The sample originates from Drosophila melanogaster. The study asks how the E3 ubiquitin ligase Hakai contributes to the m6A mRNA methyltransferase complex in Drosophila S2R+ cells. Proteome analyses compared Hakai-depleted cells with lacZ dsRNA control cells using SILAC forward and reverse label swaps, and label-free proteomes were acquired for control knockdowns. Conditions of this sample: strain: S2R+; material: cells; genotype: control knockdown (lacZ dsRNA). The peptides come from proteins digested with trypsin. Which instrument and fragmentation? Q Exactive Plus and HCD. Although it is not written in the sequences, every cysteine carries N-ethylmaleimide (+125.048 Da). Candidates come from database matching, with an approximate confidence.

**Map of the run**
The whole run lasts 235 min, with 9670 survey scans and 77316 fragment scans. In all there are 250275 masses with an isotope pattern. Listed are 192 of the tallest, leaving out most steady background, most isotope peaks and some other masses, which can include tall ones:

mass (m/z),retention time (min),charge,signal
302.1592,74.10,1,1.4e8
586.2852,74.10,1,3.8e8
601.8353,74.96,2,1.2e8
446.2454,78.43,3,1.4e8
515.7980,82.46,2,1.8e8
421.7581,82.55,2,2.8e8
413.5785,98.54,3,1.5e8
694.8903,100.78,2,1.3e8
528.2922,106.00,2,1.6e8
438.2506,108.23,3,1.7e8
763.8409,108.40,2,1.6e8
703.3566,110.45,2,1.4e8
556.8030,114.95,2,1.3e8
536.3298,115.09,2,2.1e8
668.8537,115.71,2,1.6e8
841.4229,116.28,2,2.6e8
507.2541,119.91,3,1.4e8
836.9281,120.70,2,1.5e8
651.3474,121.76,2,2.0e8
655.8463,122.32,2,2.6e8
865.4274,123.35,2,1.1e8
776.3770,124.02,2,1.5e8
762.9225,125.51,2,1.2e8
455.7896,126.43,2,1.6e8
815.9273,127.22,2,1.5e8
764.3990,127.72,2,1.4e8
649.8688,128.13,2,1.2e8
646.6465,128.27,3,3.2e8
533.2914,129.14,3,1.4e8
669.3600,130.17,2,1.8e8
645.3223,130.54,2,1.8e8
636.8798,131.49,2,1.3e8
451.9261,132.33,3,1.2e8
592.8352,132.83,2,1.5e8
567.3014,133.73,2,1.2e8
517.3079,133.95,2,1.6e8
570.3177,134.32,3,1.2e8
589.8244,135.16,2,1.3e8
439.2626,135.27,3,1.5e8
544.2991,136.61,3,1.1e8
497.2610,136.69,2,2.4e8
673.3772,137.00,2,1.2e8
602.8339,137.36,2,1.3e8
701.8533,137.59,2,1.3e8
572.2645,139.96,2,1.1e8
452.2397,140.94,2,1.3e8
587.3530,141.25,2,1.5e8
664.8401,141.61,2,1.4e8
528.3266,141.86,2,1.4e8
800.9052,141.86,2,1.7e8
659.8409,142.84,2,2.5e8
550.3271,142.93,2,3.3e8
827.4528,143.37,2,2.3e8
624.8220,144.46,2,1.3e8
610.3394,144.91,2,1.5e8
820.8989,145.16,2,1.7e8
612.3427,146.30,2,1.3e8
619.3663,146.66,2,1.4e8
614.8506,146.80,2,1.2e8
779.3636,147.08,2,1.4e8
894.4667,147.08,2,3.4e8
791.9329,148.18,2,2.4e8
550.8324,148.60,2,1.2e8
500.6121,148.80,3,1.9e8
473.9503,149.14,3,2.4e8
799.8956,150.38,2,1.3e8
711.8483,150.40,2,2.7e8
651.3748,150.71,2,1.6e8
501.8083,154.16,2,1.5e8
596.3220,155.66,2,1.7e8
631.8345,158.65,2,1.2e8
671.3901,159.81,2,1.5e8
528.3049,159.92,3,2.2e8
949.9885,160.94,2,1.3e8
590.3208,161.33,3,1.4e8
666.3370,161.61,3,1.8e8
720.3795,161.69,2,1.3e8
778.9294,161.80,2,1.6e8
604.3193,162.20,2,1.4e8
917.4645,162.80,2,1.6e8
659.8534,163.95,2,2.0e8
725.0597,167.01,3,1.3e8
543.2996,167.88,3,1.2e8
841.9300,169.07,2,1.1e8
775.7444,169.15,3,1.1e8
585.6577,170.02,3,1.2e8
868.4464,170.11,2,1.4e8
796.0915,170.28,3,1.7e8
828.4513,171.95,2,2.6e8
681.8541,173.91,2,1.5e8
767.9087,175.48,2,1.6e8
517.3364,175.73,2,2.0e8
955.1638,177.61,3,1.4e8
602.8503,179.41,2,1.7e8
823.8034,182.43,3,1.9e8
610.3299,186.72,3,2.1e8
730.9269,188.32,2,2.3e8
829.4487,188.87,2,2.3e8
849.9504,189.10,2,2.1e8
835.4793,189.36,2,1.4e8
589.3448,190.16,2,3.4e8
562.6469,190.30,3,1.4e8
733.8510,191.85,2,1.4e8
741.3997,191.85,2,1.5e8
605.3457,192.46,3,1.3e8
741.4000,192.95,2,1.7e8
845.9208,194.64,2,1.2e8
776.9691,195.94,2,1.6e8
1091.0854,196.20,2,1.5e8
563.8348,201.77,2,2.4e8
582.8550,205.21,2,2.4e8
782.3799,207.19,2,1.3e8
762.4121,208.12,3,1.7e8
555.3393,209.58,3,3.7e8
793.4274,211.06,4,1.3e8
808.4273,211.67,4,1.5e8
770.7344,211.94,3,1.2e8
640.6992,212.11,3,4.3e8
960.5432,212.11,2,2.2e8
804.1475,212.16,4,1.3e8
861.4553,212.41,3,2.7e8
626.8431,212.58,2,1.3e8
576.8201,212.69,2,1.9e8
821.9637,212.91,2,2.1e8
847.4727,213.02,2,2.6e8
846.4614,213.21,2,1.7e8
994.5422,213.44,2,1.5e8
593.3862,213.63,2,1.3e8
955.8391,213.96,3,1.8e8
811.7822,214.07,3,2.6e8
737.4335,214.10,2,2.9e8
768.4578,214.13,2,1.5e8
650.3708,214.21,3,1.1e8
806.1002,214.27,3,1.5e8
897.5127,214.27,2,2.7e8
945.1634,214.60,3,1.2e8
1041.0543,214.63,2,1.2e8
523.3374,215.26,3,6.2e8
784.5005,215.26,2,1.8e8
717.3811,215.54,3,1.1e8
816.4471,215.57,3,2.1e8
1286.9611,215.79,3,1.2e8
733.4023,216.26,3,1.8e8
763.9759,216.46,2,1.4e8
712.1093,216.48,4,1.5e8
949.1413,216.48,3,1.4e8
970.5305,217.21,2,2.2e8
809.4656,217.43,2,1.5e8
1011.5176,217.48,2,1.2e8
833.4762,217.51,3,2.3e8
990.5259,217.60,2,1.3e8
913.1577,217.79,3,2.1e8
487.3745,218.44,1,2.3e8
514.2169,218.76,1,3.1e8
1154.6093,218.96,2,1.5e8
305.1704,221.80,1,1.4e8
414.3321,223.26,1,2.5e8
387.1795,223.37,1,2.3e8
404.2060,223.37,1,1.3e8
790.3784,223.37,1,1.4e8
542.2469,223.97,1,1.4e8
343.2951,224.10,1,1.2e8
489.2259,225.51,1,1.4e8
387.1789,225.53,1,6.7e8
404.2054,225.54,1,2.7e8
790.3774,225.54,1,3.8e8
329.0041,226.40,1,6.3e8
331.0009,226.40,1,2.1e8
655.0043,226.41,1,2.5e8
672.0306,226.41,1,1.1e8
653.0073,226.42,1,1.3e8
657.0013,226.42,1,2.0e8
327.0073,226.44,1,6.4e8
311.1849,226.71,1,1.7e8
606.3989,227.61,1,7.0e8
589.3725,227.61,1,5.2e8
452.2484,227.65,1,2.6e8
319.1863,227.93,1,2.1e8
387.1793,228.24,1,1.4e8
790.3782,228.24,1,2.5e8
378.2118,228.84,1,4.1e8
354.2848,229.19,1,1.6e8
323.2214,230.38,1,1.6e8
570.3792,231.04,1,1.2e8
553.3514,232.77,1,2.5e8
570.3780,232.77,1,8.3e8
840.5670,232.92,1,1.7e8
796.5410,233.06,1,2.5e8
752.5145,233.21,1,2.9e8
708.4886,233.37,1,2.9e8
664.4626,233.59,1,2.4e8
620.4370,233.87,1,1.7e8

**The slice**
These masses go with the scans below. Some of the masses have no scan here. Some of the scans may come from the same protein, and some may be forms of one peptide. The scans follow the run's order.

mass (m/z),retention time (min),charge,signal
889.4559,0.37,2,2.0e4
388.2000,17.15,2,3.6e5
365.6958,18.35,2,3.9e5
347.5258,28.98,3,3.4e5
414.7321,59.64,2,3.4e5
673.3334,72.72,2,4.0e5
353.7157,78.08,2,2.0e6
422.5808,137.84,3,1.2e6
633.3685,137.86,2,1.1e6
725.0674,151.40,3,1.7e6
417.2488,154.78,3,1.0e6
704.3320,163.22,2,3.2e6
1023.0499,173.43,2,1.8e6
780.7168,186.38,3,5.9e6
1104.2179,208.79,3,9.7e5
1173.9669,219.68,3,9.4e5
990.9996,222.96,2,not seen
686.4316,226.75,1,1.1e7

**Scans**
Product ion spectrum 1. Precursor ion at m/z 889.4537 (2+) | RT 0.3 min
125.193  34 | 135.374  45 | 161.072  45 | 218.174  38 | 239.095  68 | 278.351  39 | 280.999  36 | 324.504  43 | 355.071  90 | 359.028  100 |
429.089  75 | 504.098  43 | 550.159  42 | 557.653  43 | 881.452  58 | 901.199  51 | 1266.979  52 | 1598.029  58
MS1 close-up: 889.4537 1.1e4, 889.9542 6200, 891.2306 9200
Leading candidate: RTHGKDWIYETPFK
Certainty: very weak
Other possibilities: none
From: Odorant receptor 24a (Or24a, P81913), if the peptide is right
Peak labels: 881.452 = b7

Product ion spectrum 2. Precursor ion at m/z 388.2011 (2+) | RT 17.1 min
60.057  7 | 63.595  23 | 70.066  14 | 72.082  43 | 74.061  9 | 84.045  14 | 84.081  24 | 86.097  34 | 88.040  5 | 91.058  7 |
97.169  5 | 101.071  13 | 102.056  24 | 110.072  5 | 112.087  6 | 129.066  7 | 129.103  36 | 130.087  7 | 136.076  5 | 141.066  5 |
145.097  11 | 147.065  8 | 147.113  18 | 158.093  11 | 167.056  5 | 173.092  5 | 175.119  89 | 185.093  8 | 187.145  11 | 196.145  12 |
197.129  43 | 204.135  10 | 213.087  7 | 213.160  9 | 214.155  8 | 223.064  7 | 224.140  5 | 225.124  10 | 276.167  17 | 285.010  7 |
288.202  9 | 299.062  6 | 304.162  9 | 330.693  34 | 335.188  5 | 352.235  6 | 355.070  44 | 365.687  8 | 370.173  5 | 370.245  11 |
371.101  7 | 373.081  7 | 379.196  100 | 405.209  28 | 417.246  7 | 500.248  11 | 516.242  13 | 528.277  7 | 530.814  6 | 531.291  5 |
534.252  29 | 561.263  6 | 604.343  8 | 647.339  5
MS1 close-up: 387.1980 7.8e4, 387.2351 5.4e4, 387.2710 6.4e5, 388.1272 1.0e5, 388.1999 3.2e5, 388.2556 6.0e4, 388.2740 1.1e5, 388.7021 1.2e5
Leading candidate: QLTNGDK
Certainty: moderate
Other possibilities: none
Peak labels: 74.061 = imm(T), 84.045 = imm(Q-17), 84.081 = imm(K-17), 86.097 = imm(L/I), 88.040 = imm(D), 101.071 = a1, 129.103 = y1-18, 130.087 = y1-17, 147.113 = y1, 214.155 = a2, 224.140 = b2-18, 225.124 = b2-17, 379.196 = parent-18^2+, 516.242 = y5-18, 534.252 = y5, 647.339 = y6

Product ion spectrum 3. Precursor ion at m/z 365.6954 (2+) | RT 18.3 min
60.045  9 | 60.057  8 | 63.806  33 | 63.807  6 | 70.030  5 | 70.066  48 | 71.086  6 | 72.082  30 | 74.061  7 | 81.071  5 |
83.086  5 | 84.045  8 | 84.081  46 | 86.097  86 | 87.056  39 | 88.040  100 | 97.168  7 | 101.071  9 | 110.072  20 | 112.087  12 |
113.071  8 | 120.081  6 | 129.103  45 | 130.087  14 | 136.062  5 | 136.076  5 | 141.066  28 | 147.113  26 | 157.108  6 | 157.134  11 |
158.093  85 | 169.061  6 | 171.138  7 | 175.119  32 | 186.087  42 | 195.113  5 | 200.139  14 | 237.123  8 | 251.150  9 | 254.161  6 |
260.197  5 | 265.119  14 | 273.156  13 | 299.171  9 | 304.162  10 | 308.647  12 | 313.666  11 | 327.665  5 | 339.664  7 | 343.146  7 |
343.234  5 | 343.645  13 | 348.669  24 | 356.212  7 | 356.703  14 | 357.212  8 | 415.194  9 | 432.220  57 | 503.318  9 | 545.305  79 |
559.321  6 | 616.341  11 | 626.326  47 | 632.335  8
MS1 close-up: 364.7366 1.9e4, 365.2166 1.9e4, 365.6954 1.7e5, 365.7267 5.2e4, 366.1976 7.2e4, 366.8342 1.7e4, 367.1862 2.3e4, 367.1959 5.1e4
Leading candidate: unassigned

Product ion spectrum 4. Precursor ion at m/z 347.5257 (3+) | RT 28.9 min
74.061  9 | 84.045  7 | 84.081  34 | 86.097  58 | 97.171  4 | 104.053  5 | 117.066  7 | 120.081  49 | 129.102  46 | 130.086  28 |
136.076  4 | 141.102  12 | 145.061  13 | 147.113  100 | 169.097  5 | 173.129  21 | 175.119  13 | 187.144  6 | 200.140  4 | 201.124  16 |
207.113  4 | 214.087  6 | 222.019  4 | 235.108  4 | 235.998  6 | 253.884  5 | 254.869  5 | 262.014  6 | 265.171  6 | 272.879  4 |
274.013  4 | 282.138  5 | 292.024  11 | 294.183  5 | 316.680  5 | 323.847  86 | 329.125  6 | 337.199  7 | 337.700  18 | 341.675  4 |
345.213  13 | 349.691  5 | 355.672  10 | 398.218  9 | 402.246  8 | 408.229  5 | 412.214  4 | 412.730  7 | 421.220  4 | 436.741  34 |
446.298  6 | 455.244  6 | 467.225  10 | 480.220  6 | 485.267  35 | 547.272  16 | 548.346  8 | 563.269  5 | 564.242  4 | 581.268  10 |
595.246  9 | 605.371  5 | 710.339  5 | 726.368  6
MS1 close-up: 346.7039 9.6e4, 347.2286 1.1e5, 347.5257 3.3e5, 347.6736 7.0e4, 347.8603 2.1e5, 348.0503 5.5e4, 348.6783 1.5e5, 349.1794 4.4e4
Leading candidate: unknown

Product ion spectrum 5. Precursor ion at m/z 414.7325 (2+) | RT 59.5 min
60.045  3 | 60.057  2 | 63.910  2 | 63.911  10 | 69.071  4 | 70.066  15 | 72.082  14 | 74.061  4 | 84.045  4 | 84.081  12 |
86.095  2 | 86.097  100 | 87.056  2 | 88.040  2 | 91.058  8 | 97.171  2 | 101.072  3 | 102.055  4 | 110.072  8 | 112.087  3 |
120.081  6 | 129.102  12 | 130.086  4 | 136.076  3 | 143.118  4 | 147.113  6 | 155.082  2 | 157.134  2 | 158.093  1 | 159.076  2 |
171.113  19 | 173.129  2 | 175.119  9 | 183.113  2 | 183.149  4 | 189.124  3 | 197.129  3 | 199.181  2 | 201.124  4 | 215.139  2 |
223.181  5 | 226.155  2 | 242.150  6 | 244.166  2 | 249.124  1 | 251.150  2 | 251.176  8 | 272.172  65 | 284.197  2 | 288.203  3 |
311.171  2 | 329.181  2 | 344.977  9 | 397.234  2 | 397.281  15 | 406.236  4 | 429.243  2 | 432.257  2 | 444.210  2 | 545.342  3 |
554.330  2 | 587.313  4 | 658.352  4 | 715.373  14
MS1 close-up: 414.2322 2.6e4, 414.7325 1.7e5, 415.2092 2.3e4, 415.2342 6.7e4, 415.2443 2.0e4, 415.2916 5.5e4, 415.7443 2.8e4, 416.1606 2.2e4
Leading candidate: IGASIDPR
Certainty: very strong
Other possibilities: none
From: Probable dolichyl pyrophosphate Man9GlcNAc2 alpha-1,3-glucosyltransferase (gny, Q9VKX7)
Peak labels: 60.045 = imm(S), 70.066 = imm(P), 86.097 = imm(L/I), 88.040 = imm(D), 112.087 = imm(R-17), 143.118 = a2, 158.093 = y1-17, 159.076 = internal AS, 171.113 = b2, 173.129 = internal SI-28, 175.119 = y1, 183.113 = internal SI-18, 201.124 = internal SI, 242.150 = b3, 272.172 = y2, 311.171 = b4-18, 329.181 = b4, 587.313 = y5, 658.352 = y6, 715.373 = y7

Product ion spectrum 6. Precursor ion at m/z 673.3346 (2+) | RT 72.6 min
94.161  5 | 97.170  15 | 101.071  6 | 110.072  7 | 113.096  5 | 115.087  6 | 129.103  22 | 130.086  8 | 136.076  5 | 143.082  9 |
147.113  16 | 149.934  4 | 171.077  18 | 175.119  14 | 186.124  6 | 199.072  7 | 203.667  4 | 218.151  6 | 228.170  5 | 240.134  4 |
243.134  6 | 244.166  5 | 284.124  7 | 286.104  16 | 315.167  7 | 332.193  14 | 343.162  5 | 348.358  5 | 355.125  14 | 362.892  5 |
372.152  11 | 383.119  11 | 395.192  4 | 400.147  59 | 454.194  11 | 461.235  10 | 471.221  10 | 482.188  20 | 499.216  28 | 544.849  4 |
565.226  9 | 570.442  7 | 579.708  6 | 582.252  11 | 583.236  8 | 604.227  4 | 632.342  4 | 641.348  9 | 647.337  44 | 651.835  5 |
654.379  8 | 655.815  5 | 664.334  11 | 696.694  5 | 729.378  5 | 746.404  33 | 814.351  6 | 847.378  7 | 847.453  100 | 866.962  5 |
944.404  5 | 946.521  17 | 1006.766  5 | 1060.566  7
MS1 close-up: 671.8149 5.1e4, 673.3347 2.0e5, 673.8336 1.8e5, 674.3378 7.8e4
Leading candidate: [Delta:H(2)C(2)]-SGDNVTVSVENAK
Certainty: strong
Other possibilities: none
From: Dihydrolipoyl dehydrogenase (Dld, Q9VVL7)
Peak labels: 129.103 = y1-18, 130.086 = y1-17, 143.082 = a2, 147.113 = y1, 171.077 = b2, 218.151 = y2, 286.104 = b3, 315.167 = y3-17, 332.193 = y3, 343.162 = internal VEN, 372.152 = a4, 383.119 = b4-17, 400.147 = b4, 461.235 = y4, 471.221 = a5, 482.188 = b5-17, 499.216 = b5, 582.252 = b6-18, 583.236 = b6-17, 647.337 = y6, 664.334 = parent-18^2+, 729.378 = y7-17, 746.404 = y7, 847.453 = y8, 946.521 = y9, 1060.566 = y10

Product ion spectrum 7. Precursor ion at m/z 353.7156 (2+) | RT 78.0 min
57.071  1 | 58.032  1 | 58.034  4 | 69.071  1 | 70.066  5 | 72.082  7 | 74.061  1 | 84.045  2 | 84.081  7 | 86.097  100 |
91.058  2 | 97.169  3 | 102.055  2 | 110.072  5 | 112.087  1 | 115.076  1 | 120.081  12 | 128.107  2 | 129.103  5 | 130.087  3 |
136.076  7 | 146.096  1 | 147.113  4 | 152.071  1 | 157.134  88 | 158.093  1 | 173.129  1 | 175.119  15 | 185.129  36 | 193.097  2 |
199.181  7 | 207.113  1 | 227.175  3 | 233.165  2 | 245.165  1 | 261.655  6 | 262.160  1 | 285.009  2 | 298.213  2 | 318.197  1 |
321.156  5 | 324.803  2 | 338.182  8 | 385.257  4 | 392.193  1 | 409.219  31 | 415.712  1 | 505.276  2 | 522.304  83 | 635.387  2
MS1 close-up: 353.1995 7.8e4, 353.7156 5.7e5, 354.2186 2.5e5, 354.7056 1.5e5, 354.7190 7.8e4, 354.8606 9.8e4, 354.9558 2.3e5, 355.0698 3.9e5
Leading candidate: none found

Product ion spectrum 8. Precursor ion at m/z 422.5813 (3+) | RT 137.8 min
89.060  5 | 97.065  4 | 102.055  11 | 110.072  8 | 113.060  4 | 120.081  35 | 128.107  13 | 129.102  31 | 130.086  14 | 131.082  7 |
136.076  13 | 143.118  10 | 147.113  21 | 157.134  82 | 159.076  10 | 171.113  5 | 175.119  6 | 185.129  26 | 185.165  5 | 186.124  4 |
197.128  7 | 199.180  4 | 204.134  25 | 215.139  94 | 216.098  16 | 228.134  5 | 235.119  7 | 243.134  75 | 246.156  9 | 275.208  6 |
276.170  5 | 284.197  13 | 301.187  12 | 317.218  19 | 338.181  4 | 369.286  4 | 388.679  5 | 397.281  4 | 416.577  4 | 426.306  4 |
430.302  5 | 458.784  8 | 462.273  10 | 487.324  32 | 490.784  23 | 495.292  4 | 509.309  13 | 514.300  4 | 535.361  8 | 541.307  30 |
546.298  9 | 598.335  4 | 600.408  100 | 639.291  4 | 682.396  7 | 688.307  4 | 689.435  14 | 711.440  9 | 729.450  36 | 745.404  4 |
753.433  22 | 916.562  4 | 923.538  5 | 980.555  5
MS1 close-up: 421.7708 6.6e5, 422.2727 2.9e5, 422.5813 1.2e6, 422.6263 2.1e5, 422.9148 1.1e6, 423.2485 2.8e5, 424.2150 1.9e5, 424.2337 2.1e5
Leading candidate: ALTGGIAM[Oxidation]LFKK
Certainty: very strong
Other possibilities: none
From: Dihydrolipoyl dehydrogenase (Dld, Q9VVL7)
Peak labels: 120.081 = imm(F), 129.102 = y1-18, 130.086 = y1-17, 147.113 = y1, 157.134 = a2, 185.129 = b2, 216.098 = internal TGG, 228.134 = internal GGI, 275.208 = y2, 416.577 = parent-18^3+, 458.784 = y9-64^2+, 462.273 = y8^2+, 490.784 = y9^2+, 495.292 = b6-18, 509.309 = y10-64^2+, 535.361 = y4, 541.307 = y10^2+, 682.396 = y5, 689.435 = y6-64, 753.433 = y6, 916.562 = y9-64, 923.538 = y8, 980.555 = y9

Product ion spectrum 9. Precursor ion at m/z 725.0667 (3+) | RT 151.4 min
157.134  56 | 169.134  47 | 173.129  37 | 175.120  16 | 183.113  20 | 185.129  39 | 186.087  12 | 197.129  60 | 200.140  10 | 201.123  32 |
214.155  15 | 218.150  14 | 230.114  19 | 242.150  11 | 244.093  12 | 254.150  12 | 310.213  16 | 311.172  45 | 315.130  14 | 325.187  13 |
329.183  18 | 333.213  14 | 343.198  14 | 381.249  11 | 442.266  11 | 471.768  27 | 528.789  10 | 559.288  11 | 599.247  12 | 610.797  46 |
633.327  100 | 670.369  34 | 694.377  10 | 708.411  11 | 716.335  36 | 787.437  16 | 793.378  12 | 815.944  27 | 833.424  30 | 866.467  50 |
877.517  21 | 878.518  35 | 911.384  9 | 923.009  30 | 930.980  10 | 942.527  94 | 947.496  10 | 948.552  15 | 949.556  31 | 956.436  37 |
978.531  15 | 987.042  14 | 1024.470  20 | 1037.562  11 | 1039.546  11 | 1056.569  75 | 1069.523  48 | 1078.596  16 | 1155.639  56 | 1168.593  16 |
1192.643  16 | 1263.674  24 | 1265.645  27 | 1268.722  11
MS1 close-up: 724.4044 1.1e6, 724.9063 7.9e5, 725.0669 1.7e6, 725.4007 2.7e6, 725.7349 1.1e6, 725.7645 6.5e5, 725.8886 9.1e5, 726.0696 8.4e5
Leading candidate: VTQLTGFGTIVNPNEVEVKK
Certainty: very strong
Other possibilities: none
From: Dihydrolipoyl dehydrogenase (Dld, Q9VVL7)
Peak labels: 173.129 = a2, 183.113 = b2-18, 201.123 = b2, 311.172 = b3-18, 325.187 = internal TQL-18, 329.183 = b3, 343.198 = internal TQL, 442.266 = b4, 471.768 = y8^2+, 528.789 = y9^2+, 787.437 = y14^2+, 815.944 = y15^2+, 866.467 = y16^2+, 923.009 = y17^2+, 942.527 = y8, 978.531 = y18-17^2+, 987.042 = y18^2+, 1037.562 = y19^2+, 1039.546 = y9-17, 1056.569 = y9, 1155.639 = y10, 1268.722 = y11

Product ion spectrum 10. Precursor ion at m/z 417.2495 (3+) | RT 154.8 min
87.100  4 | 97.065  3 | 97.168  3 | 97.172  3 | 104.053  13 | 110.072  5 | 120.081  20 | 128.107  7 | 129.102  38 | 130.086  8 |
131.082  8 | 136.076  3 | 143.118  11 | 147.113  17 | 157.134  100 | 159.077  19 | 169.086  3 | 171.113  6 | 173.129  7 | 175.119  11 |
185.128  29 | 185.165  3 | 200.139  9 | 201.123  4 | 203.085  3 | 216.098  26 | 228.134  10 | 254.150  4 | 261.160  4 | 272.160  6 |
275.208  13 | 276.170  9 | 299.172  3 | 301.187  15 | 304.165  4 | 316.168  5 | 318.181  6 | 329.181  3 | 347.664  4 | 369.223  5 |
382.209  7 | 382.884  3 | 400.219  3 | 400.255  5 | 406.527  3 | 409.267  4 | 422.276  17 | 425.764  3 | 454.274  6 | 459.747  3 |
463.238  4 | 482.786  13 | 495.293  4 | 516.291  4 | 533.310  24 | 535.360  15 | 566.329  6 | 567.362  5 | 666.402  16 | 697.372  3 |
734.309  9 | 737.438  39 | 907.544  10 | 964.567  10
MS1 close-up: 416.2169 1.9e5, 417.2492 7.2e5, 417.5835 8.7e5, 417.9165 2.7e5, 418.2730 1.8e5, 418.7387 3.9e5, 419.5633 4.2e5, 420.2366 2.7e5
Compared with scan 8, this peptide measures about 16.00 Da lighter. Shared peaks include scan 8's b2, y1, y2 and y4. Moved by the same mass, divided by the ion's charge: scan 8's y5 to 666.402, y6 to 737.438, y8 to 907.544, y8^2+ to 454.274, y9 to 964.567.
Leading candidate: ALTGGIAMLFKK
Certainty: very strong
Other possibilities: none
From: Dihydrolipoyl dehydrogenase (Dld, Q9VVL7)
Peak labels: 104.053 = imm(M), 120.081 = imm(F), 129.102 = y1-18, 130.086 = y1-17, 131.082 = internal TG-28, 143.118 = internal GI-28, 147.113 = y1, 157.134 = a2, 159.077 = internal TG, 171.113 = internal GI, 185.128 = b2, 203.085 = internal AM, 216.098 = internal TGG, 228.134 = internal GGI, 254.150 = internal LTG-18, 261.160 = internal LF, 272.160 = internal LTG, 275.208 = y2, 276.170 = internal FK, 299.172 = internal GGIA, 316.168 = internal IAM, 329.181 = internal LTGG, 369.223 = y6^2+, 382.209 = b5-18, 400.219 = b5, 422.276 = y3, 425.764 = y7^2+, 454.274 = y8^2+, 463.238 = internal AMLF, 482.786 = y9^2+, 495.293 = b6-18, 533.310 = y10^2+, 535.360 = y4, 566.329 = b7-18, 666.402 = y5, 697.372 = b8-18, 737.438 = y6, 907.544 = y8, 964.567 = y9

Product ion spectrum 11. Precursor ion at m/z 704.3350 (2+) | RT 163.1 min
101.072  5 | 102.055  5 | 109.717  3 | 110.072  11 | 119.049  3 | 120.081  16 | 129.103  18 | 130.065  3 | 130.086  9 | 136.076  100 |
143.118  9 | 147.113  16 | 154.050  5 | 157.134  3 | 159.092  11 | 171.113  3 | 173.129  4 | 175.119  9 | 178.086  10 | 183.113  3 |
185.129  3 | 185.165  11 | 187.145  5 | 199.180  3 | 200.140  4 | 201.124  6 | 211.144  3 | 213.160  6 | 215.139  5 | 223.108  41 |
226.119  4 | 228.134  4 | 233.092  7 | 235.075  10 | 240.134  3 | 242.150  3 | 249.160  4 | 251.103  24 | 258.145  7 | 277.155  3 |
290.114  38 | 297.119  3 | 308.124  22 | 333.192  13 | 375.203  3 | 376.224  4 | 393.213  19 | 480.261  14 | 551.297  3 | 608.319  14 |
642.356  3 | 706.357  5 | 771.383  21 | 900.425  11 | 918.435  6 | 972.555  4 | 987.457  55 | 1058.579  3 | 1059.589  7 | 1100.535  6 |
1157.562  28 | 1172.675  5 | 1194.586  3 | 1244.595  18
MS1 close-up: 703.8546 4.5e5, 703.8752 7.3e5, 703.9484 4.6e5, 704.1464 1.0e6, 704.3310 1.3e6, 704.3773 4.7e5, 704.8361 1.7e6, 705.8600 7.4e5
Leading candidate: YSGLSEYGAFWK
Certainty: very strong
Other possibilities: none
From: BOS complex subunit TMEM147 (anon-35Fc, Q9V3I6)
Peak labels: 102.055 = imm(E), 120.081 = imm(F), 129.103 = y1-18, 130.086 = y1-17, 136.076 = imm(Y), 143.118 = internal GL-28, 147.113 = y1, 159.092 = imm(W), 171.113 = internal GL, 173.129 = internal LS-28, 183.113 = internal LS-18, 201.124 = internal LS, 223.108 = a2, 233.092 = b2-18, 240.134 = internal SGL-18, 251.103 = b2, 258.145 = internal SGL, 290.114 = b3-18, 308.124 = b3, 333.192 = y2, 480.261 = y3, 551.297 = y4, 608.319 = y5, 771.383 = y6, 900.425 = y7, 987.457 = y8, 1100.535 = y9, 1157.562 = y10, 1244.595 = y11

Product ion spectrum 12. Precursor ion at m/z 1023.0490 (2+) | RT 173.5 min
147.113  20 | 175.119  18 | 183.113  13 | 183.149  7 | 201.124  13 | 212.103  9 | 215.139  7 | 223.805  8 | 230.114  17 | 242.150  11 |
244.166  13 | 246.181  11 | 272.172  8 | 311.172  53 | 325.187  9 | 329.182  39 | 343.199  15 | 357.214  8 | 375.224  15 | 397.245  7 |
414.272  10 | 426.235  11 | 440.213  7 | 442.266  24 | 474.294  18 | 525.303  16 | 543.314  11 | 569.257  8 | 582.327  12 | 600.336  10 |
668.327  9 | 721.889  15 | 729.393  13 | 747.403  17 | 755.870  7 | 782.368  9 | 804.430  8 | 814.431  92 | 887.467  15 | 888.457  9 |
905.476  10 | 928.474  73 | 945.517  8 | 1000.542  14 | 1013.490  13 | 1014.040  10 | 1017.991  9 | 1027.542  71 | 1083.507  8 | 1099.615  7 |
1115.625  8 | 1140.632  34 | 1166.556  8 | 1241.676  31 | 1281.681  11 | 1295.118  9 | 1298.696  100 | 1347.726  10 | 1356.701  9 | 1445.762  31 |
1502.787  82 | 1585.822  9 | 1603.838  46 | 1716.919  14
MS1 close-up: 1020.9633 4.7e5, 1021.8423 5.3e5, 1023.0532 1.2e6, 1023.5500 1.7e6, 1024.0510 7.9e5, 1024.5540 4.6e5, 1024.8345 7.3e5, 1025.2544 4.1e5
Against scan 9, this peptide measures about 128.09 Da lighter. The peaks in common include that scan's b2, b3 and b4. Moved by the same mass: scan 9's y8 to 814.431 (y7 here), y9 to 928.474 (y8 here), y10 to 1027.542 (y9 here), y11 to 1140.632 (y10 here).
Leading candidate: VTQLTGFGTIVNPNEVEVK
Certainty: very strong
Other possibilities: none
From: Dihydrolipoyl dehydrogenase (Dld, Q9VVL7)
Peak labels: 147.113 = y1, 183.113 = b2-18, 201.124 = b2, 212.103 = internal NP, 215.139 = internal LT, 230.114 = internal TQ, 242.150 = internal QL, 246.181 = y2, 311.172 = b3-18, 325.187 = internal TQL-18, 329.182 = b3, 343.199 = internal TQL, 357.214 = y3-18, 375.224 = y3, 414.272 = a4, 440.213 = internal PNEV, 442.266 = b4, 474.294 = y4, 525.303 = b5-18, 543.314 = b5, 569.257 = internal PNEVE, 582.327 = b6-18, 600.336 = b6, 668.327 = internal PNEVEV, 729.393 = b7-18, 747.403 = b7, 804.430 = b8, 814.431 = y7, 887.467 = b9-18, 905.476 = b9, 928.474 = y8, 1000.542 = b10-18, 1014.040 = parent-18^2+, 1027.542 = y9, 1099.615 = b11-18, 1140.632 = y10, 1241.676 = y11, 1281.681 = y12-17, 1298.696 = y12, 1445.762 = y13, 1502.787 = y14, 1585.822 = y15-18, 1603.838 = y15, 1716.919 = y16

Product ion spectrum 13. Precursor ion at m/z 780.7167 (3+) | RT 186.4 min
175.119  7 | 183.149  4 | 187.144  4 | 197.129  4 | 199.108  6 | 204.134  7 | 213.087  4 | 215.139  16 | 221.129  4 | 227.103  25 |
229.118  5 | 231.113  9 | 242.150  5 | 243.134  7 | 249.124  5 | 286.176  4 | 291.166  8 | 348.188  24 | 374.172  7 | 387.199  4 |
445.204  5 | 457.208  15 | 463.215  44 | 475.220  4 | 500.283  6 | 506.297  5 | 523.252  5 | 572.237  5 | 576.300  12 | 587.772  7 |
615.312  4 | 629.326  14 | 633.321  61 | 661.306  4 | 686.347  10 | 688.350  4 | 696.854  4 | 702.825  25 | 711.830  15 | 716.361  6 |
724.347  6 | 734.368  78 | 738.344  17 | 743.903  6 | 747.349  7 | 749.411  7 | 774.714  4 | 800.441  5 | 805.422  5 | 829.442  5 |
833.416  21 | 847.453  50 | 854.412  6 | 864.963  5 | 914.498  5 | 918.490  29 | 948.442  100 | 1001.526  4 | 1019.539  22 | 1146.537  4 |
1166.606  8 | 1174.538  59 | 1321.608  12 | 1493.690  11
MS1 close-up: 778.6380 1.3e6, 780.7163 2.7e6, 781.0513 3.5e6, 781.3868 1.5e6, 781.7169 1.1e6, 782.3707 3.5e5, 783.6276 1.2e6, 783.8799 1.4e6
Leading candidate: unassigned

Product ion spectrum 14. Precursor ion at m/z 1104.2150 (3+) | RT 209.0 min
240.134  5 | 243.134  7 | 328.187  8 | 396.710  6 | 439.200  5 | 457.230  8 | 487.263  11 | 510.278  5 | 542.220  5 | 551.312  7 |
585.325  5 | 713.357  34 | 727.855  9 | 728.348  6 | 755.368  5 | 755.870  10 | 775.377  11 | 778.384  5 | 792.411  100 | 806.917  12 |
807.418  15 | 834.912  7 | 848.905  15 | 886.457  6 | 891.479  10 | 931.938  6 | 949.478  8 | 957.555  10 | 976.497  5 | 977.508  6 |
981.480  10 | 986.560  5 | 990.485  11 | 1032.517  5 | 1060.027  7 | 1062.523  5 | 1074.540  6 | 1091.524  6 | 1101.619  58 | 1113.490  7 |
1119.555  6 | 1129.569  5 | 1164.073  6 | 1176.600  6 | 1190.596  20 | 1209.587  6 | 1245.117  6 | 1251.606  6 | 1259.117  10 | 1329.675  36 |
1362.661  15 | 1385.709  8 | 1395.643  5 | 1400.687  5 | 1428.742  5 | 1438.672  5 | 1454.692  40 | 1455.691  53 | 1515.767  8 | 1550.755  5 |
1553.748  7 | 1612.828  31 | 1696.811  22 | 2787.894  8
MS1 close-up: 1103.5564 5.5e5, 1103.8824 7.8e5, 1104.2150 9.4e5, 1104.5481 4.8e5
Leading candidate: unknown

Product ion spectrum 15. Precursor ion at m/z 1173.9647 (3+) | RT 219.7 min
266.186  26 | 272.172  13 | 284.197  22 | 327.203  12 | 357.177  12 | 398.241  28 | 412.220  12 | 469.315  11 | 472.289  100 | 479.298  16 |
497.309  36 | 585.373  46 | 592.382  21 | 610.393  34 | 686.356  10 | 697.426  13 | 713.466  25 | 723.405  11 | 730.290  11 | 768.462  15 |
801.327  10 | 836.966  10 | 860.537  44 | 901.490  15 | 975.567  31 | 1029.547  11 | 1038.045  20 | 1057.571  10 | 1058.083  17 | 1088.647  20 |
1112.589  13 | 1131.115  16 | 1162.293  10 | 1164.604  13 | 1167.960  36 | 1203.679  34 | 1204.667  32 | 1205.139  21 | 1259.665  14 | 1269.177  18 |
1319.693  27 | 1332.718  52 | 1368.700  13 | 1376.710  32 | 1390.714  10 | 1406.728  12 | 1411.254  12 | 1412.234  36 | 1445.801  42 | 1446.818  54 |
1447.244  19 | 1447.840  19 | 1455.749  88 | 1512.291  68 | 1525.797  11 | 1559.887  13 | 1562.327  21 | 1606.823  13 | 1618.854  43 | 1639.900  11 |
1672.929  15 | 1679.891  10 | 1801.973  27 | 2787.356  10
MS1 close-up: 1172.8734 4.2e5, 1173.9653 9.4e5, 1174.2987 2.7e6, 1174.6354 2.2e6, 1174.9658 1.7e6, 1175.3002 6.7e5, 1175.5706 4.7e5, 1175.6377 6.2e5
Leading candidate: unassigned

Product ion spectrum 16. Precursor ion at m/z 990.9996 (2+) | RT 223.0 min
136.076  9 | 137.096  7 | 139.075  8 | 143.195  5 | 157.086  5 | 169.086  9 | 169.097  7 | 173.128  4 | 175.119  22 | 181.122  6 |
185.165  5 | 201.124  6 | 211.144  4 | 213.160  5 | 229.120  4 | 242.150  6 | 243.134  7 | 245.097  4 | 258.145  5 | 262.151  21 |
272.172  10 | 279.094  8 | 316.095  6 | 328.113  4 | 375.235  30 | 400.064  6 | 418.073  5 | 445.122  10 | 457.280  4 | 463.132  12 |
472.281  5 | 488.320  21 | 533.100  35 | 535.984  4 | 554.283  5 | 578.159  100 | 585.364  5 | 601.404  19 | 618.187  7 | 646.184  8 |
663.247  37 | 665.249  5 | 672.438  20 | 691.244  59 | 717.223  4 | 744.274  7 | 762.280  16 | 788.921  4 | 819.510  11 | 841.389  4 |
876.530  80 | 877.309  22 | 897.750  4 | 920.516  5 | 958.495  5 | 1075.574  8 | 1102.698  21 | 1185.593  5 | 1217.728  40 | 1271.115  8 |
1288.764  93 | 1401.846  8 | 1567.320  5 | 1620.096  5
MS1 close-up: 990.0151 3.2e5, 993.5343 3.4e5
Leading candidate: CSM[Oxidation]DIADLLGFALILSR with an M+2 precursor
Certainty: strong
Other possibilities: none
From: BOS complex subunit TMEM147 (anon-35Fc, Q9V3I6)
Peak labels: 173.128 = internal LS-28, 175.119 = y1, 201.124 = internal LS, 229.120 = internal DI, 262.151 = y2, 316.095 = b2, 375.235 = y3, 445.122 = b3-18, 463.132 = b3, 488.320 = y4, 578.159 = b4, 601.404 = y5, 663.247 = a5, 672.438 = y6, 691.244 = b5, 744.274 = b6-18, 762.280 = b6, 819.510 = y7, 876.530 = y8, 877.309 = b7, 1102.698 = y10, 1217.728 = y11, 1288.764 = y12, 1401.846 = y13

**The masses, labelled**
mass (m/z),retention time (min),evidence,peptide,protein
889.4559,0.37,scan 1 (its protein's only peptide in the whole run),RTHGKDWIYETPFK (only a guess),"Or24a, if the peptide is right (rests on one peptide)"
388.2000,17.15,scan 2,QLTNGDK (uncertain),-
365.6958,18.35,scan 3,unknown,-
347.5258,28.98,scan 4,unknown,-
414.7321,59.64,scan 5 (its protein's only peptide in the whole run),IGASIDPR,gny (rests on one peptide)
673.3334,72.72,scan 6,[Delta:H(2)C(2)]-SGDNVTVSVENAK,Dld
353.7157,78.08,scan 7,unknown,-
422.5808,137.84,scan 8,ALTGGIAM[Oxidation]LFKK,Dld
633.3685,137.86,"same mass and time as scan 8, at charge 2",ALTGGIAM[Oxidation]LFKK,Dld
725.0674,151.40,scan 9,VTQLTGFGTIVNPNEVEVKK,Dld
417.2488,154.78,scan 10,ALTGGIAMLFKK,Dld
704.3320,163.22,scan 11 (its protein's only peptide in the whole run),YSGLSEYGAFWK,anon-35Fc (rests on one peptide)
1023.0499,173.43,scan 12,VTQLTGFGTIVNPNEVEVK,Dld
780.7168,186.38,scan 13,unknown,-
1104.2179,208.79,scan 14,unknown,-
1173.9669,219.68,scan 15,unknown,-
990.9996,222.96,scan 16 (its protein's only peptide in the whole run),CSM[Oxidation]DIADLLGFALILSR with an M+2 precursor,anon-35Fc (rests on one peptide)
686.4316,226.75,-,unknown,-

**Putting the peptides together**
- Scans 6, 8, 9, 10 and 12: 4 peptides of Dihydrolipoyl dehydrogenase (Dld, Q9VVL7). These scans cover residues 129-140, 143-162 and 280-292 of its 504 residues.
- Scans 11 and 16: 2 peptides of BOS complex subunit TMEM147 (anon-35Fc, Q9V3I6). These scans cover residues 22-33 and 76-92 of its 227 residues.